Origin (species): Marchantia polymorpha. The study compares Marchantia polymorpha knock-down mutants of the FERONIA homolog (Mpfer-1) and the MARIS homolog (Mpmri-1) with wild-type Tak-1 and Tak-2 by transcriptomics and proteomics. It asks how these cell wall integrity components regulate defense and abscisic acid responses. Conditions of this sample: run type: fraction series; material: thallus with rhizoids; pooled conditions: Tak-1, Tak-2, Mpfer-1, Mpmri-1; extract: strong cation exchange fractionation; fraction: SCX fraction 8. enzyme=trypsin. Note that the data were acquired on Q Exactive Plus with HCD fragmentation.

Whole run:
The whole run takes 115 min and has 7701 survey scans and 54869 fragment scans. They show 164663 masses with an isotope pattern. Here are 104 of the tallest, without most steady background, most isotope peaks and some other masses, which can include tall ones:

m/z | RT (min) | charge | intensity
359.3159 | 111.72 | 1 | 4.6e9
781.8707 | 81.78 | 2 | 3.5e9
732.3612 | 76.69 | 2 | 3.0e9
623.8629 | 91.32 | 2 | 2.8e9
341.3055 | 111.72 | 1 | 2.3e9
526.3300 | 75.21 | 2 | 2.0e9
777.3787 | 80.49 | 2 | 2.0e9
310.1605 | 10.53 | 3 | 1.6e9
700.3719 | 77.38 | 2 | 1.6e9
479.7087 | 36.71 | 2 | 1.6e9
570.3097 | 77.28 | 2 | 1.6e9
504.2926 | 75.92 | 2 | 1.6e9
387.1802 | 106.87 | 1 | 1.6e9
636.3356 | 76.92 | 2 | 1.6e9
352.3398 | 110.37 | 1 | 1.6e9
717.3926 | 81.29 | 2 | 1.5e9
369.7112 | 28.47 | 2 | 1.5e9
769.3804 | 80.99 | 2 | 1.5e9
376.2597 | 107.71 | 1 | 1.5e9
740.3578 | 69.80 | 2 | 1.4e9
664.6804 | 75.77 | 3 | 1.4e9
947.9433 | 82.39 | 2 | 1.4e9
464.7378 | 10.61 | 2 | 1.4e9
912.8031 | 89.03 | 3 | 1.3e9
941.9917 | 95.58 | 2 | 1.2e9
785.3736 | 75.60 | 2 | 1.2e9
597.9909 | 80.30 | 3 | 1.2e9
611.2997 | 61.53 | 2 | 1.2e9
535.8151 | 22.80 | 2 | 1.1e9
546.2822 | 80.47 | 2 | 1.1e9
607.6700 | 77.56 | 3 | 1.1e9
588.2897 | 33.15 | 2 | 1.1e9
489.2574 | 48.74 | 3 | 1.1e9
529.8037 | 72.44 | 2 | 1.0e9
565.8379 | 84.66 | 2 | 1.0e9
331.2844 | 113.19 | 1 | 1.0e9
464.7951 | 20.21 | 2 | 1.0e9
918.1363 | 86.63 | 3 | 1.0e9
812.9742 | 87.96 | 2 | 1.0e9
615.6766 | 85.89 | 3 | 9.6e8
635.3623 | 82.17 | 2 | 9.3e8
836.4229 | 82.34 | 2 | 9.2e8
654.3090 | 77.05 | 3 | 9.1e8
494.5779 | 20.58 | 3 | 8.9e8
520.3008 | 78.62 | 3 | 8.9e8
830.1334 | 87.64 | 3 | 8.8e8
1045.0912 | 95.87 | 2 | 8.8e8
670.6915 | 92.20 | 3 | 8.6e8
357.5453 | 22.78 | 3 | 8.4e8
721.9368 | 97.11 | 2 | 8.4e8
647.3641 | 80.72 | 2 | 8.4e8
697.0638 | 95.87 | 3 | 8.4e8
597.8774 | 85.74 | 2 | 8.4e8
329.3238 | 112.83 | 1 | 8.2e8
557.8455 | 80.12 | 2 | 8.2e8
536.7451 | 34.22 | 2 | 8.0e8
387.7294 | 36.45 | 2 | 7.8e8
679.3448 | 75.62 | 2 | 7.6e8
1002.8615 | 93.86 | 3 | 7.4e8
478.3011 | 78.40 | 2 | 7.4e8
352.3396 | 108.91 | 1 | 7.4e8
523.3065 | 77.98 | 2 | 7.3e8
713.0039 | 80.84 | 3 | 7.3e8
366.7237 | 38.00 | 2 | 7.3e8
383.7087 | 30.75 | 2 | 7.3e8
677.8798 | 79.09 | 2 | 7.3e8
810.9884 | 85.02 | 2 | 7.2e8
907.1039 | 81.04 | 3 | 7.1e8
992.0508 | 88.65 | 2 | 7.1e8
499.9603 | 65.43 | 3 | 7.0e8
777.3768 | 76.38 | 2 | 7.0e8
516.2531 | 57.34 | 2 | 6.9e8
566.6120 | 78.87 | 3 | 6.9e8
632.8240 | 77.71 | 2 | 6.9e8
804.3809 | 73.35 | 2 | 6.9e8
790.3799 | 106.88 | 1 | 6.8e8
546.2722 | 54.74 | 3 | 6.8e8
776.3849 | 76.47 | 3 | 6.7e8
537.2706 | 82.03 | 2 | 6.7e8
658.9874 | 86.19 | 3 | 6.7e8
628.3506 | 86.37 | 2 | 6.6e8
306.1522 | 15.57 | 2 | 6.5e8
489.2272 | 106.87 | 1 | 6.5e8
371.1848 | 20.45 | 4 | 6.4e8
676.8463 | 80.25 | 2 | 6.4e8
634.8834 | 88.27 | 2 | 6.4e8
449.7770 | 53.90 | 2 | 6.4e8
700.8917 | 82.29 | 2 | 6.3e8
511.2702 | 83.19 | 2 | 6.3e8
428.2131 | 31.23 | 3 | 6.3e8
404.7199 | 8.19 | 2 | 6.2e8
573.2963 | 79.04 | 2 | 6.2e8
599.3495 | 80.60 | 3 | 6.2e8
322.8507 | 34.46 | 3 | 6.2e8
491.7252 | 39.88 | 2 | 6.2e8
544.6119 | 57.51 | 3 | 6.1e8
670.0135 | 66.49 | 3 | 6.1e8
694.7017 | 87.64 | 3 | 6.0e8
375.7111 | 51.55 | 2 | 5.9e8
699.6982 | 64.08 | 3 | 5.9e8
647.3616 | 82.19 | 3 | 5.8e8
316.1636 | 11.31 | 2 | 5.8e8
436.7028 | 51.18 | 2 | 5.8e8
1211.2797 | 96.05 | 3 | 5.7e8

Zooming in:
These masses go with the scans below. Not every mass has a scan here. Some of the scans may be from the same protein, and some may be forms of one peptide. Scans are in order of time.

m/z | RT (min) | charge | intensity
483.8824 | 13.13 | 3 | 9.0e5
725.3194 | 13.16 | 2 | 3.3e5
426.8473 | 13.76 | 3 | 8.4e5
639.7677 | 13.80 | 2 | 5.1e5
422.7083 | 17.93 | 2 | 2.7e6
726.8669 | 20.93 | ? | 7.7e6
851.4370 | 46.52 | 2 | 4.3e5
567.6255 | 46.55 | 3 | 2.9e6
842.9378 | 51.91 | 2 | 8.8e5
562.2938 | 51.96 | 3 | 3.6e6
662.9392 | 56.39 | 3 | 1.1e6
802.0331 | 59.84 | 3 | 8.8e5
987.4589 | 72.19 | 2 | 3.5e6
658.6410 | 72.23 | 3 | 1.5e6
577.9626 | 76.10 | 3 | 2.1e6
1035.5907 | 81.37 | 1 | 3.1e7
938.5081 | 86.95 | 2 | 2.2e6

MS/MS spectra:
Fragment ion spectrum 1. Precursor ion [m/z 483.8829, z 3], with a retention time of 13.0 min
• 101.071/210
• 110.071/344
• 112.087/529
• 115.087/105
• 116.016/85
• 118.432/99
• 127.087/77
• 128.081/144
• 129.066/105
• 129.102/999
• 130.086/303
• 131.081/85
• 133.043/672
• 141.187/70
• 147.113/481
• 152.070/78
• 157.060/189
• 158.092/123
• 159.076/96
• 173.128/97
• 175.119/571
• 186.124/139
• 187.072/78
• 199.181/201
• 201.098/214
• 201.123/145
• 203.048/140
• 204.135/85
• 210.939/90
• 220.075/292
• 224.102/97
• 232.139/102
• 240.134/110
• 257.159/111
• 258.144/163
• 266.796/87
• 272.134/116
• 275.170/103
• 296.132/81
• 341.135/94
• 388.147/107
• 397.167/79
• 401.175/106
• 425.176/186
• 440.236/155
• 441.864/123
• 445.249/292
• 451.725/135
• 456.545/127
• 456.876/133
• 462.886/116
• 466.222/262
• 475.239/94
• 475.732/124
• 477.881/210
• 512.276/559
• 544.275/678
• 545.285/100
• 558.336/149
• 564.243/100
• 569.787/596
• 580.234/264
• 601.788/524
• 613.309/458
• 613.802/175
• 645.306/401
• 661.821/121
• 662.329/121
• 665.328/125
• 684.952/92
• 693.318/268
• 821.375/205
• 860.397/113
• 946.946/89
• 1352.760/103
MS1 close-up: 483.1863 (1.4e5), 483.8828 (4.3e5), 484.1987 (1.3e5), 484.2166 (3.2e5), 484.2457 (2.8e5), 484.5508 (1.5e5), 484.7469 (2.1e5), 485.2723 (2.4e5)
Match: C[Carbamidomethyl]SDARPGGGM[Oxidation]GGVGR 0.90
Source protein: RanBP2-type domain-containing protein (Mp_1g13610, A0AAF6APS5)
Peaks accounted for: [(112.087, "immonium R-NH3"), (133.043, "a1"), (158.092, "y1-NH3"), (175.119, "y1"), (220.075, "a2"), (232.139, "y2"), (401.175, "b8^2"), (445.249, "y5"), (477.881, "prec-H2O^3"), (512.276, "y12-CH4SO^2"), (544.275, "y12^2"), (569.787, "y13-CH4SO^2"), (601.788, "y13^2"), (613.309, "y14-CH4SO^2"), (645.306, "y14^2"), (860.397, "y10")]

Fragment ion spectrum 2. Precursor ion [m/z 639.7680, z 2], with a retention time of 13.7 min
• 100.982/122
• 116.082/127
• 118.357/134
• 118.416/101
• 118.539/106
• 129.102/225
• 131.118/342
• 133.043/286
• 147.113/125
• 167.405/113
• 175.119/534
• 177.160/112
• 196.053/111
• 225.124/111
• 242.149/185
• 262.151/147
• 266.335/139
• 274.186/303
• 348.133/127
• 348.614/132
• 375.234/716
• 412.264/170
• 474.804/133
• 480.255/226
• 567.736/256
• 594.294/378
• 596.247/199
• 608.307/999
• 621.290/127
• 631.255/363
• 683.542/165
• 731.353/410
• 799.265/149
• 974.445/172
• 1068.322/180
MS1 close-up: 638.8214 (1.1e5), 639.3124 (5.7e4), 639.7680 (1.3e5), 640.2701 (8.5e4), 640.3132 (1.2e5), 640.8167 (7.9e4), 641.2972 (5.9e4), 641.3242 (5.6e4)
Match: SGC[Carbamidomethyl]NEHNFASR 0.99
Source protein: RanBP2-type domain-containing protein (Mp_1g13610, A0AAF6APS5)
Peaks accounted for: [(133.043, "immonium C(cam)"), (175.119, "y1"), (262.151, "y2"), (480.255, "y4"), (567.736, "y9^2"), (594.294, "y5"), (596.247, "y10^2"), (631.255, "prec-NH3^2"), (731.353, "y6"), (799.265, "b7"), (974.445, "y8")]

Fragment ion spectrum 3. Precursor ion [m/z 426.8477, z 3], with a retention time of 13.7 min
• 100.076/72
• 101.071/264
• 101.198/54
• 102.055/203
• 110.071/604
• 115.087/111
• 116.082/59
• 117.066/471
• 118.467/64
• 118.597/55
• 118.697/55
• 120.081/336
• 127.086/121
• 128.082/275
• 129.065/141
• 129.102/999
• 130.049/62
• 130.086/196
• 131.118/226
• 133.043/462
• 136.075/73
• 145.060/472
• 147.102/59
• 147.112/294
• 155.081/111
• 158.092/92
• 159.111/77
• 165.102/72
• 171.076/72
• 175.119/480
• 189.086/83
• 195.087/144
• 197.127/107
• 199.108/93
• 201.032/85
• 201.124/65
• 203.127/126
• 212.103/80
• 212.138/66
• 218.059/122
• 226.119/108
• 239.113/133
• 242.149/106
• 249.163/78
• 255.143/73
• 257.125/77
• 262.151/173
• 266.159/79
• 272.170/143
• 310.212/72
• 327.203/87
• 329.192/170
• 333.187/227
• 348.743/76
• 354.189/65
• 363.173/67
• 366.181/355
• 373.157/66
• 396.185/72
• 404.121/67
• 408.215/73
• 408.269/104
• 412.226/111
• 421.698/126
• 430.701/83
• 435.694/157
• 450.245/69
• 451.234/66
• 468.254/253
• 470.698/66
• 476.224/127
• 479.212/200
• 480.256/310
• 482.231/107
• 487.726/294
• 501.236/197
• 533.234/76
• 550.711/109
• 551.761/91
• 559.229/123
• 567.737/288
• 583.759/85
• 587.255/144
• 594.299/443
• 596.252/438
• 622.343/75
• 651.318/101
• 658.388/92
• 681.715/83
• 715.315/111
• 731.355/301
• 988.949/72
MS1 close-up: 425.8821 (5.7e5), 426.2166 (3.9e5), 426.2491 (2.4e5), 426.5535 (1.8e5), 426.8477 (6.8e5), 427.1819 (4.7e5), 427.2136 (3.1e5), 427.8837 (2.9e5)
The same neutral mass as scan 2, in a different charge state and at about the same time. The peaks in common include that scan's y1, y2, y4, y5, y6, y9^2 and y10^2.
Match: SGC[Carbamidomethyl]NEHNFASR 0.99
Source protein: RanBP2-type domain-containing protein (Mp_1g13610, A0AAF6APS5)
Peaks accounted for: [(102.055, "immonium E"), (110.071, "immonium H"), (117.066, "a2"), (120.081, "immonium F"), (133.043, "immonium C(cam)"), (145.060, "b2"), (158.092, "y1-NH3"), (175.119, "y1"), (218.059, "internal-GC[Carbamidomethyl]"), (262.151, "y2"), (333.187, "y3"), (366.181, "y6^2"), (404.121, "internal-C[Carbamidomethyl]NE"), (421.698, "y7-H2O^2"), (430.701, "y7^2"), (479.212, "y8-NH3^2"), (480.256, "y4"), (487.726, "y8^2"), (559.229, "y9-NH3^2"), (567.737, "y9^2"), (587.255, "y10-H2O^2"), (594.299, "y5"), (596.252, "y10^2"), (731.355, "y6")]

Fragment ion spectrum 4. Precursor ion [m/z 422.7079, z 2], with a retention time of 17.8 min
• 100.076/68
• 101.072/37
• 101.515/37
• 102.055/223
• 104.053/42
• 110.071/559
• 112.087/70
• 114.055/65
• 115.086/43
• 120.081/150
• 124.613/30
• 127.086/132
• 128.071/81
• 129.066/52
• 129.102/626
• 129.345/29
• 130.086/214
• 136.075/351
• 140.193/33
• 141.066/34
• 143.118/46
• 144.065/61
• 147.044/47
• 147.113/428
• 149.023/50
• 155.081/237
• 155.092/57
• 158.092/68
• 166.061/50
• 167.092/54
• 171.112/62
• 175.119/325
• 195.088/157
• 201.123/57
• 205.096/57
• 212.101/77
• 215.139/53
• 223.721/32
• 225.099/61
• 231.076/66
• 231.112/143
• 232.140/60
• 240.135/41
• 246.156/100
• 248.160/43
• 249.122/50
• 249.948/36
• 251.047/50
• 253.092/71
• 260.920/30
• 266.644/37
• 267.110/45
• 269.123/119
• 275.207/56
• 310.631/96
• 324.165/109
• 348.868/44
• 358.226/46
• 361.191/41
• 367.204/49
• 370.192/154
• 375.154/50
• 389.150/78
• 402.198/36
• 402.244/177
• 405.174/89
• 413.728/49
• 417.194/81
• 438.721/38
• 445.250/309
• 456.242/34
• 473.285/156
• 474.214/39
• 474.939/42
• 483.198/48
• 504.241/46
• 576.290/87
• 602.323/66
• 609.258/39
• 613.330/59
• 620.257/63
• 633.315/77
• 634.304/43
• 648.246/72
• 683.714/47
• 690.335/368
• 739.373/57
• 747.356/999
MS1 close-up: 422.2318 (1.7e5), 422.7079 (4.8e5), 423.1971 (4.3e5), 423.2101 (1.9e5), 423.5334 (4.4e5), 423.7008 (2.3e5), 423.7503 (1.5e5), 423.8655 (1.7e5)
Compared with scan 1, the neutral mass is about 605.23 Da lighter. Shared peaks include that scan's y1, y2 and y5.
Match: PGGGMGGVGR 0.99
Source protein: RanBP2-type domain-containing protein (Mp_1g13610, A0AAF6APS5)
Peaks accounted for: [(104.053, "immonium M"), (112.087, "immonium R-NH3"), (127.086, "a2"), (155.081, "b2"), (158.092, "y1-NH3"), (175.119, "y1"), (212.101, "b3"), (232.140, "y2"), (269.123, "b4"), (445.250, "y5"), (576.290, "y6"), (633.315, "y7"), (690.335, "y8"), (747.356, "y9")]

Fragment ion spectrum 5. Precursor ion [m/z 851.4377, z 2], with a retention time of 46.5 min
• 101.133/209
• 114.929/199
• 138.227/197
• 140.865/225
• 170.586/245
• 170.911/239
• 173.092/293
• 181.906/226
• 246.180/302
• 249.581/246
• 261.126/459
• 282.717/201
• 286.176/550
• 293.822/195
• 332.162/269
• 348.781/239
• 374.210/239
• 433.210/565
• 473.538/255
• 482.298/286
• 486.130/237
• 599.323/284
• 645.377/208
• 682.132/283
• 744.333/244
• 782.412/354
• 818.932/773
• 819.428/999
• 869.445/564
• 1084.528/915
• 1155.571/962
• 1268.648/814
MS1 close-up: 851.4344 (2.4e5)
Match: TALM[Oxidation]LASQSGQHDVVK picked at isotope +1 0.99
Source protein: PGG domain-containing protein (MARPO_0035s0001, A0A2R6X543)
Peaks accounted for: [(173.092, "b2"), (246.180, "y2"), (261.126, "internal-LM[Oxidation]"), (286.176, "b3"), (332.162, "internal-ALM[Oxidation]"), (374.210, "internal-LM[Oxidation]L"), (433.210, "b4"), (482.298, "b5-CH4SO"), (599.323, "b6-H2O"), (782.412, "y7"), (818.932, "prec-CH4SO^2"), (819.428, "prec-CH4SO^2 M+1"), (869.445, "y8"), (1084.528, "y10"), (1155.571, "y11"), (1268.648, "y12")]

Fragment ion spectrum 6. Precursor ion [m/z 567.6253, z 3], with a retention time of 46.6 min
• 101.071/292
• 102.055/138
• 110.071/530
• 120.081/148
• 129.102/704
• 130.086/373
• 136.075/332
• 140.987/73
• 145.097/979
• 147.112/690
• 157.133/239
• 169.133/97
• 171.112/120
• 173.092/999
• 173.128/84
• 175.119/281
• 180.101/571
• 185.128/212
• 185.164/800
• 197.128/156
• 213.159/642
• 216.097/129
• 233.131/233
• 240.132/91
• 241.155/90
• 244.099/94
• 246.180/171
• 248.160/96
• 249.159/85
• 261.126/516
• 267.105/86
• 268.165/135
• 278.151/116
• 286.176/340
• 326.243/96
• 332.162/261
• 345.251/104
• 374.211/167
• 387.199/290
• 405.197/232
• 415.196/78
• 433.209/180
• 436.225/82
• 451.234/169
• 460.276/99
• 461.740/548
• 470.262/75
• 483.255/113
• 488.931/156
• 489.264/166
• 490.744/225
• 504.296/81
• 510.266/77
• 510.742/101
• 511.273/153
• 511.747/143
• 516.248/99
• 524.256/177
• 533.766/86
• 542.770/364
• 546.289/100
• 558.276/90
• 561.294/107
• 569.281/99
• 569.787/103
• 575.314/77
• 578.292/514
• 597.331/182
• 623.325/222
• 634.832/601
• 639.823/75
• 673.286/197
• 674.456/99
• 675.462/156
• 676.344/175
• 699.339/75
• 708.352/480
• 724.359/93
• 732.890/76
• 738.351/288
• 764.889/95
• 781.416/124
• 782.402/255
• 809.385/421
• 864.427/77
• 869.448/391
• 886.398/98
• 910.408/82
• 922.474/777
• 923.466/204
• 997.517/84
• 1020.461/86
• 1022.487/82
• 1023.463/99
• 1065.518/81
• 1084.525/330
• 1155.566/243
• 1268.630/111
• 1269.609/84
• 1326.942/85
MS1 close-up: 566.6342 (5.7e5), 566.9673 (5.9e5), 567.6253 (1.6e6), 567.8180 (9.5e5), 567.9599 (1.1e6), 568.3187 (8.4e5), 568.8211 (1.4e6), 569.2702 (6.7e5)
Match: TALM[Oxidation]LASQSGQHDVVK 0.99
Source protein: PGG domain-containing protein (MARPO_0035s0001, A0A2R6X543)
Peaks accounted for: [(101.071, "immonium Q"), (110.071, "immonium H"), (129.102, "y1-H2O"), (130.086, "y1-NH3"), (145.097, "a2"), (147.112, "y1"), (173.092, "b2"), (173.128, "y3^2"), (246.180, "y2"), (268.165, "b3-H2O"), (286.176, "b3"), (332.162, "internal-ALM[Oxidation]"), (345.251, "y3"), (374.211, "internal-LM[Oxidation]L"), (415.196, "b4-H2O"), (433.209, "b4"), (460.276, "y4"), (490.744, "y9-NH3^2"), (510.266, "y14^3"), (533.766, "y10-H2O^2"), (542.770, "y10^2"), (546.289, "b5"), (569.281, "y11-H2O^2"), (569.787, "y11-NH3^2"), (578.292, "y11^2"), (597.331, "y5"), (634.832, "y12^2"), (676.344, "y13-CH4SO^2"), (699.339, "y13-H2O^2"), (708.352, "y13^2"), (732.890, "y14-CH4SO^2"), (764.889, "y14^2"), (782.402, "y7"), (869.448, "y8"), (997.517, "y9"), (1084.525, "y10"), (1155.566, "y11")]
Probable second peptide in the scan: IVLADVHPDR (2+), giving y1 175.119, b2 213.159, b3 326.243, y3 387.199, y4 524.256, y5 623.325, y6 738.351, y7 809.385, y8 922.474

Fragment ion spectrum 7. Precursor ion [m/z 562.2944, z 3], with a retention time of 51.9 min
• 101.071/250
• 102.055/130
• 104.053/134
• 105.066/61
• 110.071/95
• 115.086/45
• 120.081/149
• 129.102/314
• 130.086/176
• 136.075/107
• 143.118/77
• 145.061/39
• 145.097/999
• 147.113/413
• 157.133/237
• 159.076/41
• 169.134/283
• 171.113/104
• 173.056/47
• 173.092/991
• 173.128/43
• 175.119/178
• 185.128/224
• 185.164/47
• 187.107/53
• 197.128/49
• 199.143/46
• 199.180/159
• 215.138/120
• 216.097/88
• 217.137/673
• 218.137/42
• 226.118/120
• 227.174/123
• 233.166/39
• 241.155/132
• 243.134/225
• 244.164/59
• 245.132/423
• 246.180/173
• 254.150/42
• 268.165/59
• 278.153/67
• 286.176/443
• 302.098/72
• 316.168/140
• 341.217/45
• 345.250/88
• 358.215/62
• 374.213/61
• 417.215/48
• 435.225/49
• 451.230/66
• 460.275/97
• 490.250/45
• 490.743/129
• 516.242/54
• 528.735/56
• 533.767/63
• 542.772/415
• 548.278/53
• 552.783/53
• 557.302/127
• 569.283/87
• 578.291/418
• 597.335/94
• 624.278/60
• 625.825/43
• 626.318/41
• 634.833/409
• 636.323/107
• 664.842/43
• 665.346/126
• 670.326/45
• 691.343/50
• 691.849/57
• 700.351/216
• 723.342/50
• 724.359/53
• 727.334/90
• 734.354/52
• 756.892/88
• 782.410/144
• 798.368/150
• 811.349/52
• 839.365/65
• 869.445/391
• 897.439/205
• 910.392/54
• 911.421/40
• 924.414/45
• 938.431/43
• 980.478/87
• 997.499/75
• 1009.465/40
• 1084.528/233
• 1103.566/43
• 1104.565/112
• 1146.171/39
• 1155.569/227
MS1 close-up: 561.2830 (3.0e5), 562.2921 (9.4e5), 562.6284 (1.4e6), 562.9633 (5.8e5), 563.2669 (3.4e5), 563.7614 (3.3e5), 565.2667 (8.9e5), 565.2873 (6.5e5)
Against scan 6, the neutral mass is about 15.99 Da lighter. Recurring here: scan 6's y7, y8, y9, y10, y10^2, y11, y11^2 and y12^2. Moved by the same mass, divided by the ion's charge: that scan's b4 to 417.215, y13^2 to 700.351, y14^2 to 756.892.
Match: TALMLASQSGQHDVVK 0.99
Source protein: PGG domain-containing protein (MARPO_0035s0001, A0A2R6X543)
Peaks accounted for: [(101.071, "immonium Q"), (104.053, "immonium M"), (110.071, "immonium H"), (129.102, "y1-H2O"), (130.086, "y1-NH3"), (145.061, "internal-SG"), (145.097, "a2"), (147.113, "y1"), (157.133, "internal-AL-CO"), (159.076, "internal-AS"), (173.092, "b2"), (173.128, "y3^2"), (185.128, "internal-AL"), (199.143, "internal-VV"), (216.097, "internal-SQ"), (217.137, "internal-LM-CO"), (245.132, "internal-LM"), (246.180, "y2"), (268.165, "b3-H2O"), (286.176, "b3"), (316.168, "internal-ALM"), (345.250, "y3"), (358.215, "internal-LML"), (417.215, "b4"), (435.225, "y8^2"), (451.230, "internal-HDVV"), (460.275, "y4"), (490.250, "y9-H2O^2"), (490.743, "y9-NH3^2"), (533.767, "y10-H2O^2"), (542.772, "y10^2"), (569.283, "y11-H2O^2"), (578.291, "y11^2"), (597.335, "y5"), (625.825, "y12-H2O^2"), (626.318, "y12-NH3^2"), (634.833, "y12^2"), (691.343, "y13-H2O^2"), (691.849, "y13-H2O^2 M+1"), (700.351, "y13^2"), (756.892, "y14^2"), (782.410, "y7"), (869.445, "y8"), (980.478, "y9-NH3"), (997.499, "y9"), (1084.528, "y10"), (1155.569, "y11")]

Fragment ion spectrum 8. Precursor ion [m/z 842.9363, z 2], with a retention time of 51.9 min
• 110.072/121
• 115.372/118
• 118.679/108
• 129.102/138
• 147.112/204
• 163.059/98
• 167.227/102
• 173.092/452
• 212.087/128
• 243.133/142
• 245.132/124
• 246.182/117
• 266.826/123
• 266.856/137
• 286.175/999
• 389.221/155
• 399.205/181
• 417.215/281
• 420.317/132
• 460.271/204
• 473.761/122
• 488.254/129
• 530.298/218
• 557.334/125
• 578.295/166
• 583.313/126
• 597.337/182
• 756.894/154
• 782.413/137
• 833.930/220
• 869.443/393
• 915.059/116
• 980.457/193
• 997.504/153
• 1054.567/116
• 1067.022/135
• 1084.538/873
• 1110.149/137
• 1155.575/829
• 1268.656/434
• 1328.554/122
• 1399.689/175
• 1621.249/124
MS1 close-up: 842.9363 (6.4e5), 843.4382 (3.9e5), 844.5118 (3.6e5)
Same neutral mass as scan 7, in a different charge state and at about the same time. Recurring here: that scan's y5, y7, y8, y9, y10, y11, y11^2 and y14^2.
Match: TALMLASQSGQHDVVK 0.99
Source protein: PGG domain-containing protein (MARPO_0035s0001, A0A2R6X543)
Peaks accounted for: [(110.072, "immonium H"), (129.102, "y1-H2O"), (147.112, "y1"), (173.092, "b2"), (245.132, "internal-LM"), (246.182, "y2"), (286.175, "b3"), (389.221, "a4"), (399.205, "b4-H2O"), (417.215, "b4"), (460.271, "y4"), (530.298, "b5"), (578.295, "y11^2"), (597.337, "y5"), (756.894, "y14^2"), (782.413, "y7"), (833.930, "prec-H2O^2"), (869.443, "y8"), (997.504, "y9"), (1084.538, "y10"), (1155.575, "y11"), (1268.656, "y12"), (1399.689, "y13")]

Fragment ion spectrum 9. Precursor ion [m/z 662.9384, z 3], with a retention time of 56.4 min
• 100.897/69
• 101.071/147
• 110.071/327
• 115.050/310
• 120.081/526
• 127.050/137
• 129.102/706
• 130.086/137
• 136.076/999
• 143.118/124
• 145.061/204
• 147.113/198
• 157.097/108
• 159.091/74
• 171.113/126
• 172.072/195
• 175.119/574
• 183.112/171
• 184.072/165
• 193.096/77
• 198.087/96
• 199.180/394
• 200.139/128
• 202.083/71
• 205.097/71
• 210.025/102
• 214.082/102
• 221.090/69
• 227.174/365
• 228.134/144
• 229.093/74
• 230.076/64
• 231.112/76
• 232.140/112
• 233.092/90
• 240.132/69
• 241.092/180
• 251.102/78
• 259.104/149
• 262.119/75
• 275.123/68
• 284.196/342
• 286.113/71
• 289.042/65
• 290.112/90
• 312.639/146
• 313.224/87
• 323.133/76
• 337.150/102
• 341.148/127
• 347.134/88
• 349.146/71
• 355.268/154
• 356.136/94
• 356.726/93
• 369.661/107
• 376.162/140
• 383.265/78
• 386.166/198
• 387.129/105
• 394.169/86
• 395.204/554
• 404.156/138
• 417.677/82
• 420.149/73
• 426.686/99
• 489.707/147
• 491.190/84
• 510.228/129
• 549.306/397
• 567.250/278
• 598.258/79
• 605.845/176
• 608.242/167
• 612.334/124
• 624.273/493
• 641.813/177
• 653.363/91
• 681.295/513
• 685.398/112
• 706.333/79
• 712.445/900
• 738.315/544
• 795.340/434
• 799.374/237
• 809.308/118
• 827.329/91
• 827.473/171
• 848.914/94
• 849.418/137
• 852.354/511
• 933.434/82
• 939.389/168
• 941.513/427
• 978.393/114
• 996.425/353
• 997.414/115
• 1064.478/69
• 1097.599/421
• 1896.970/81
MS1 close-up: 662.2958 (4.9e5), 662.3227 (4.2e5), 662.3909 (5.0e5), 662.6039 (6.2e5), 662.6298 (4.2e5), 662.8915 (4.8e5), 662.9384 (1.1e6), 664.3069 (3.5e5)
Match: GGGSYGFGSGYGSGGGGGGDYGR picked at isotope +1 0.99
Source protein: RanBP2-type domain-containing protein (Mp_1g13610, A0AAF6APS5)
Peaks accounted for: [(115.050, "b2"), (120.081, "immonium F"), (127.050, "internal-GS-H2O"), (136.076, "immonium Y"), (145.061, "internal-GS"), (172.072, "b3"), (175.119, "y1"), (184.072, "internal-GGS-H2O"), (193.096, "internal-YG-CO"), (202.083, "internal-GGS"), (205.097, "internal-GF"), (221.090, "internal-YG"), (229.093, "internal-GGGG"), (230.076, "internal-GGD"), (232.140, "y2"), (233.092, "internal-SY-H2O"), (241.092, "b4-H2O"), (251.102, "internal-SY"), (259.104, "b4"), (262.119, "internal-GFG"), (275.123, "y5-H2O^2"), (312.639, "y6^2"), (341.148, "y7^2"), (369.661, "y8^2"), (395.204, "y3"), (404.156, "b5-H2O"), (417.677, "y10-H2O^2"), (426.686, "y10^2"), (489.707, "y12-H2O^2"), (510.228, "y4"), (567.250, "y5"), (608.242, "b7-H2O"), (624.273, "y6"), (681.295, "y7"), (738.315, "y8"), (795.340, "y9"), (827.329, "b10"), (852.354, "y10"), (939.389, "y11"), (978.393, "y12-H2O"), (996.425, "y12")]

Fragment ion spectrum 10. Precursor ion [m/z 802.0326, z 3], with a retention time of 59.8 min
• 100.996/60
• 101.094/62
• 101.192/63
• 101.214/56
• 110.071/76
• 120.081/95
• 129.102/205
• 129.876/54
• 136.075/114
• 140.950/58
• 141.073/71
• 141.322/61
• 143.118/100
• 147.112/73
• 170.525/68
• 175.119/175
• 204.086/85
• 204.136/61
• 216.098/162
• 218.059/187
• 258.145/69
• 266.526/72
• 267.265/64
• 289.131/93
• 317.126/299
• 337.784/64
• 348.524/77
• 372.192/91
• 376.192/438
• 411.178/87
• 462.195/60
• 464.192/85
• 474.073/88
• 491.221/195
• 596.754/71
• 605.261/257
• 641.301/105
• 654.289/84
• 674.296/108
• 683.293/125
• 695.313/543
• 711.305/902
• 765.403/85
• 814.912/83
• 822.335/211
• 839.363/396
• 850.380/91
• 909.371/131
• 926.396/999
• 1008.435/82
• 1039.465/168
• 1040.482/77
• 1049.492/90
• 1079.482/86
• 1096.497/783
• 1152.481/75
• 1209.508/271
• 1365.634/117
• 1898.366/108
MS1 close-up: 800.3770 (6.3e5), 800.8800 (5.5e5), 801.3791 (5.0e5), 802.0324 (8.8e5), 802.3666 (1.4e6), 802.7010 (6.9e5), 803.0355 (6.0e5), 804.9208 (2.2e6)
Match: C[Carbamidomethyl]GVFKEESASGGVGLSQGYDGGSR 0.99
Source protein: RanBP2-type domain-containing protein (Mp_1g13610, A0AAF6APS5)
Peaks accounted for: [(120.081, "immonium F"), (136.075, "immonium Y"), (175.119, "y1"), (216.098, "internal-SQ"), (218.059, "b2"), (258.145, "internal-KE"), (289.131, "a3"), (317.126, "b3"), (376.192, "y4"), (411.178, "y8-H2O^2"), (464.192, "b4"), (491.221, "y5"), (596.754, "b12-NH3^2"), (605.261, "b12^2"), (654.289, "y6"), (674.296, "b14-H2O^2"), (711.305, "y7"), (822.335, "y8-NH3"), (839.363, "y8"), (850.380, "b7"), (909.371, "y9-NH3"), (926.396, "y9"), (1008.435, "b9"), (1039.465, "y10"), (1079.482, "y11-NH3"), (1096.497, "y11"), (1152.481, "b11"), (1209.508, "b12"), (1365.634, "b14")]

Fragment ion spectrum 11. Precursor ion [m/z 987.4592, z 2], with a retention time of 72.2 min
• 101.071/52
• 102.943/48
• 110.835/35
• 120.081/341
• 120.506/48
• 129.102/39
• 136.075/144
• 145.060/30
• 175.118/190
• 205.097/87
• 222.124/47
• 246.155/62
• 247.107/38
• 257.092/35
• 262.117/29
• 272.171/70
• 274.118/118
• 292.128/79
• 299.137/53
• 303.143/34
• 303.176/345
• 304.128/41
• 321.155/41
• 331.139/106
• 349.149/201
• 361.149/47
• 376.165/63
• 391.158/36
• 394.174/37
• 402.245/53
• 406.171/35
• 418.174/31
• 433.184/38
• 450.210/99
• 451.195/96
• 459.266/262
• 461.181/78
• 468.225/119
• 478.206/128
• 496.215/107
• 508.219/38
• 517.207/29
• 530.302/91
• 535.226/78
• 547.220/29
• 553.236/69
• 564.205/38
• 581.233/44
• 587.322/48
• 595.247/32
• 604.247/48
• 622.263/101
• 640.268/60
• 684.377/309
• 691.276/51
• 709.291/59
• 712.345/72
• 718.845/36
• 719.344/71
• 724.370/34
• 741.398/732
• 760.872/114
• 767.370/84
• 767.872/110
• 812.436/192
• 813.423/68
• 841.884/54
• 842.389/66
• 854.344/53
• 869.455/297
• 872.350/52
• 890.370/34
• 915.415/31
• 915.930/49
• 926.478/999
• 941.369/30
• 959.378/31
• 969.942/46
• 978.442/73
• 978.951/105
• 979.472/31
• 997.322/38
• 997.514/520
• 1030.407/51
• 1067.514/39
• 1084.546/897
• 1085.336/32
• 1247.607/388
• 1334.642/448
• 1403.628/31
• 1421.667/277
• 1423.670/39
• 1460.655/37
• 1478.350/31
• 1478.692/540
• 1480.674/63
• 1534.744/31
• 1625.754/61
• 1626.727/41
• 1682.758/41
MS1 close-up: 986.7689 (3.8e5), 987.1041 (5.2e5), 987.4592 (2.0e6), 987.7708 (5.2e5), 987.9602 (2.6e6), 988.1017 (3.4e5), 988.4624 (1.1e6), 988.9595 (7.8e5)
Match: GSFGFGSSYSAGGAGPGAGVGAR 0.99
Source protein: RanBP2-type domain-containing protein (Mp_1g13610, A0AAF6APS5)
Peaks accounted for: [(120.081, "immonium F"), (136.075, "immonium Y"), (145.060, "b2"), (175.118, "y1"), (205.097, "internal-FG"), (246.155, "y2"), (262.117, "internal-GFG"), (274.118, "b3-H2O"), (292.128, "b3"), (303.176, "y3"), (321.155, "a4"), (331.139, "b4-H2O"), (349.149, "b4"), (402.245, "y4"), (459.266, "y5"), (468.225, "a5"), (478.206, "b5-H2O"), (496.215, "b5"), (530.302, "y6"), (535.226, "b6-H2O"), (553.236, "b6"), (587.322, "y7"), (622.263, "b7-H2O"), (640.268, "b7"), (684.377, "y8"), (709.291, "b8-H2O"), (724.370, "y9-NH3"), (741.398, "y9"), (812.436, "y10"), (869.455, "y11"), (872.350, "b9-H2O"), (890.370, "b9"), (926.478, "y12"), (959.378, "b10-H2O"), (978.442, "prec-H2O^2"), (978.951, "prec-H2O^2 M+1"), (997.514, "y13"), (1067.514, "y14-NH3"), (1084.546, "y14"), (1247.607, "y15"), (1334.642, "y16"), (1421.667, "y17"), (1478.692, "y18"), (1625.754, "y19")]

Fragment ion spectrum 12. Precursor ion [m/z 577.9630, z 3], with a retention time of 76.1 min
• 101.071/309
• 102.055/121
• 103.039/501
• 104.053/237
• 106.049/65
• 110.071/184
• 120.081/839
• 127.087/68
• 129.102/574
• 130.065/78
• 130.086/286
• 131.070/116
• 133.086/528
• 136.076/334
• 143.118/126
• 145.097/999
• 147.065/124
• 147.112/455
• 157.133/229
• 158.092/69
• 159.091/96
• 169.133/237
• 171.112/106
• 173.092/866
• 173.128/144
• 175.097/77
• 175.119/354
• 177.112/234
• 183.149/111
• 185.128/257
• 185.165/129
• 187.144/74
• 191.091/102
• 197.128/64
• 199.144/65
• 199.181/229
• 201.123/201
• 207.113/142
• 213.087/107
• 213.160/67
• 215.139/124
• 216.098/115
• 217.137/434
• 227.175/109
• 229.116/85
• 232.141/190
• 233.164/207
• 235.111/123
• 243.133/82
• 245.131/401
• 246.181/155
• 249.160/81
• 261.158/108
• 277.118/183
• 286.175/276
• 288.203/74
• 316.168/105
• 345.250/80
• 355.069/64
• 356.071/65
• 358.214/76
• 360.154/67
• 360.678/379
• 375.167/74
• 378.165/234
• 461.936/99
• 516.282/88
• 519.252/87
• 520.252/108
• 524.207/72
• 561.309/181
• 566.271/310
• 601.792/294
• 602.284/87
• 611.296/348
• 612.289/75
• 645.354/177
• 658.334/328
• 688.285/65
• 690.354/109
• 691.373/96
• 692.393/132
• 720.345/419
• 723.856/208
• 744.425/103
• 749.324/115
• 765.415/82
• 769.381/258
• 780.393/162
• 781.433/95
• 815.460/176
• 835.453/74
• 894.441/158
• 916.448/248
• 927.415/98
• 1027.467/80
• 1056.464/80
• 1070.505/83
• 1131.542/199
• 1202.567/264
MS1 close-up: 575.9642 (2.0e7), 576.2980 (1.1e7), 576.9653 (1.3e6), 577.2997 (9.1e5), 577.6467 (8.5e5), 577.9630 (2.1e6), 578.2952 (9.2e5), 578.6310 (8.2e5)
Match: TALMLASQFGHDDVVK 0.99
Source protein: PGG domain-containing protein (MARPO_0035s0001, A0A2R6X543)
Peaks accounted for: [(101.071, "immonium Q"), (104.053, "immonium M"), (110.071, "immonium H"), (120.081, "immonium F"), (129.102, "y1-H2O"), (130.086, "y1-NH3"), (145.097, "a2"), (147.112, "y1"), (173.092, "b2"), (173.128, "y3^2"), (246.181, "y2"), (286.175, "b3"), (316.168, "internal-ALM"), (345.250, "y3"), (358.214, "internal-LML"), (566.271, "y10^2"), (601.792, "y11^2"), (658.334, "y12^2"), (723.856, "y13^2"), (769.381, "y7"), (780.393, "y14^2"), (916.448, "y8"), (1131.542, "y10"), (1202.567, "y11")]

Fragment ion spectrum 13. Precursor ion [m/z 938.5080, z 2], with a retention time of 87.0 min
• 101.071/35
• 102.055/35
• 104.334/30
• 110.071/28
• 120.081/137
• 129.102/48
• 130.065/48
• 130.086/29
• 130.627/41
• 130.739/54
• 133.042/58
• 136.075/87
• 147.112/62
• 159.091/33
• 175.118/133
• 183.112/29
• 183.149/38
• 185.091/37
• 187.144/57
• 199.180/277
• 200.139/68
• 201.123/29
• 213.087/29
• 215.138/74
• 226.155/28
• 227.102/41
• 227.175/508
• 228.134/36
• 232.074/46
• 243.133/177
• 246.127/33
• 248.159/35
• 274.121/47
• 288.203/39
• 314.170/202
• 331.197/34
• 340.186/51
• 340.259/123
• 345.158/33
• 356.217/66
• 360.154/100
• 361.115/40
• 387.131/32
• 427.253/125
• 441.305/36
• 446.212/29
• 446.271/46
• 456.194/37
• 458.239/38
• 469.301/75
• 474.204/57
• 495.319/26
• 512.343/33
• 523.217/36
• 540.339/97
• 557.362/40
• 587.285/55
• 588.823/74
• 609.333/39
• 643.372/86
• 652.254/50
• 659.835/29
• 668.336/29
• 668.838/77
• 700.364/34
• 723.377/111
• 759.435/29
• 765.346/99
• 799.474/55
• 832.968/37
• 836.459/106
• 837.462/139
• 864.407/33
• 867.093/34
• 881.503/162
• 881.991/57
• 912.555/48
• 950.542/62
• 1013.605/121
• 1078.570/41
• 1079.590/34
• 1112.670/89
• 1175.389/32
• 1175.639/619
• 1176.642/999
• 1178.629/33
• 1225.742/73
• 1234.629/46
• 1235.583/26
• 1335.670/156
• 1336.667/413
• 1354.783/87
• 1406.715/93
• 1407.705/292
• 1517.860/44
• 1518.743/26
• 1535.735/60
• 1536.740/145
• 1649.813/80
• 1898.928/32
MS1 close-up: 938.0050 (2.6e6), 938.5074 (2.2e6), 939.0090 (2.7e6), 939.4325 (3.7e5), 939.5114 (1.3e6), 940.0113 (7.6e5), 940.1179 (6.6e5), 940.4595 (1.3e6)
Match: LILEAC[Carbamidomethyl]PEIINYGTIR picked at isotope +1 0.99
Source protein: PGG domain-containing protein (MARPO_0035s0001, A0A2R6X543)
Peaks accounted for: [(102.055, "immonium E"), (133.042, "immonium C(cam)"), (136.075, "immonium Y"), (175.118, "y1"), (199.180, "a2"), (227.175, "b2"), (288.203, "y2"), (314.170, "internal-LEA"), (340.186, "internal-PEI"), (340.259, "b3"), (356.217, "internal-ILE"), (361.115, "internal-EAC[Carbamidomethyl]"), (387.131, "internal-C[Carbamidomethyl]PE"), (427.253, "internal-ILEA"), (441.305, "a4"), (446.271, "y4"), (469.301, "b4"), (474.204, "internal-LEAC[Carbamidomethyl]"), (512.343, "a5"), (540.339, "b5"), (609.333, "y5"), (668.336, "y11^2"), (668.838, "y11^2 M+1"), (700.364, "b6"), (723.377, "y6"), (836.459, "y7"), (837.462, "y7 M+1"), (1175.639, "y10"), (1176.642, "y10 M+1"), (1335.670, "y11"), (1336.667, "y11 M+1"), (1406.715, "y12"), (1535.735, "y13"), (1536.740, "y13 M+1")]

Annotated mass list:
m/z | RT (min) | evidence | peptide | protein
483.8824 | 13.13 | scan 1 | C[Carbamidomethyl]SDARPGGGM[Oxidation]GGVGR | RanBP2-type domain-containing protein (A0AAF6APS5)
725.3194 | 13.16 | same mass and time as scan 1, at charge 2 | C[Carbamidomethyl]SDARPGGGM[Oxidation]GGVGR | RanBP2-type domain-containing protein (A0AAF6APS5)
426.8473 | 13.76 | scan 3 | SGC[Carbamidomethyl]NEHNFASR | RanBP2-type domain-containing protein (A0AAF6APS5)
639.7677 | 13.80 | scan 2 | SGC[Carbamidomethyl]NEHNFASR | RanBP2-type domain-containing protein (A0AAF6APS5)
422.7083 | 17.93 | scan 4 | PGGGMGGVGR | RanBP2-type domain-containing protein (A0AAF6APS5)
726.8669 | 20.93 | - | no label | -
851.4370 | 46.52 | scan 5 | TALM[Oxidation]LASQSGQHDVVK picked at isotope +1 | PGG domain-containing protein (A0A2R6X543)
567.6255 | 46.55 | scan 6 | TALM[Oxidation]LASQSGQHDVVK | PGG domain-containing protein (A0A2R6X543)
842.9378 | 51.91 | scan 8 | TALMLASQSGQHDVVK | PGG domain-containing protein (A0A2R6X543)
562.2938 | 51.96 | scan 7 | TALMLASQSGQHDVVK | PGG domain-containing protein (A0A2R6X543)
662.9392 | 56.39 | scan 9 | GGGSYGFGSGYGSGGGGGGDYGR picked at isotope +1 | RanBP2-type domain-containing protein (A0AAF6APS5)
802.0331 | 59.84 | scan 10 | C[Carbamidomethyl]GVFKEESASGGVGLSQGYDGGSR | RanBP2-type domain-containing protein (A0AAF6APS5)
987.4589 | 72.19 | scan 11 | GSFGFGSSYSAGGAGPGAGVGAR | RanBP2-type domain-containing protein (A0AAF6APS5)
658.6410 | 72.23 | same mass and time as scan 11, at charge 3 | GSFGFGSSYSAGGAGPGAGVGAR | RanBP2-type domain-containing protein (A0AAF6APS5)
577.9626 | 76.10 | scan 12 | TALMLASQFGHDDVVK | PGG domain-containing protein (A0A2R6X543)
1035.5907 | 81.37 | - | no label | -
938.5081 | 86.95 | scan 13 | LILEAC[Carbamidomethyl]PEIINYGTIR picked at isotope +1 | PGG domain-containing protein (A0A2R6X543)

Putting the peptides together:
- Scans 1, 2, 3, 4, 9, 10 and 11: 6 peptides of RanBP2-type domain-containing protein (Mp_1g13610, A0AAF6APS5). These scans cover residues 27-41, 55-77, 119-142, 146-168 and 181-191 of its 211 residues.
- Scans 5, 6, 7, 8, 12 and 13: 3 peptides of PGG domain-containing protein (MARPO_0035s0001, A0A2R6X543). These scans cover residues 539-554, 898-913 and 1076-1091 of its 3018 residues.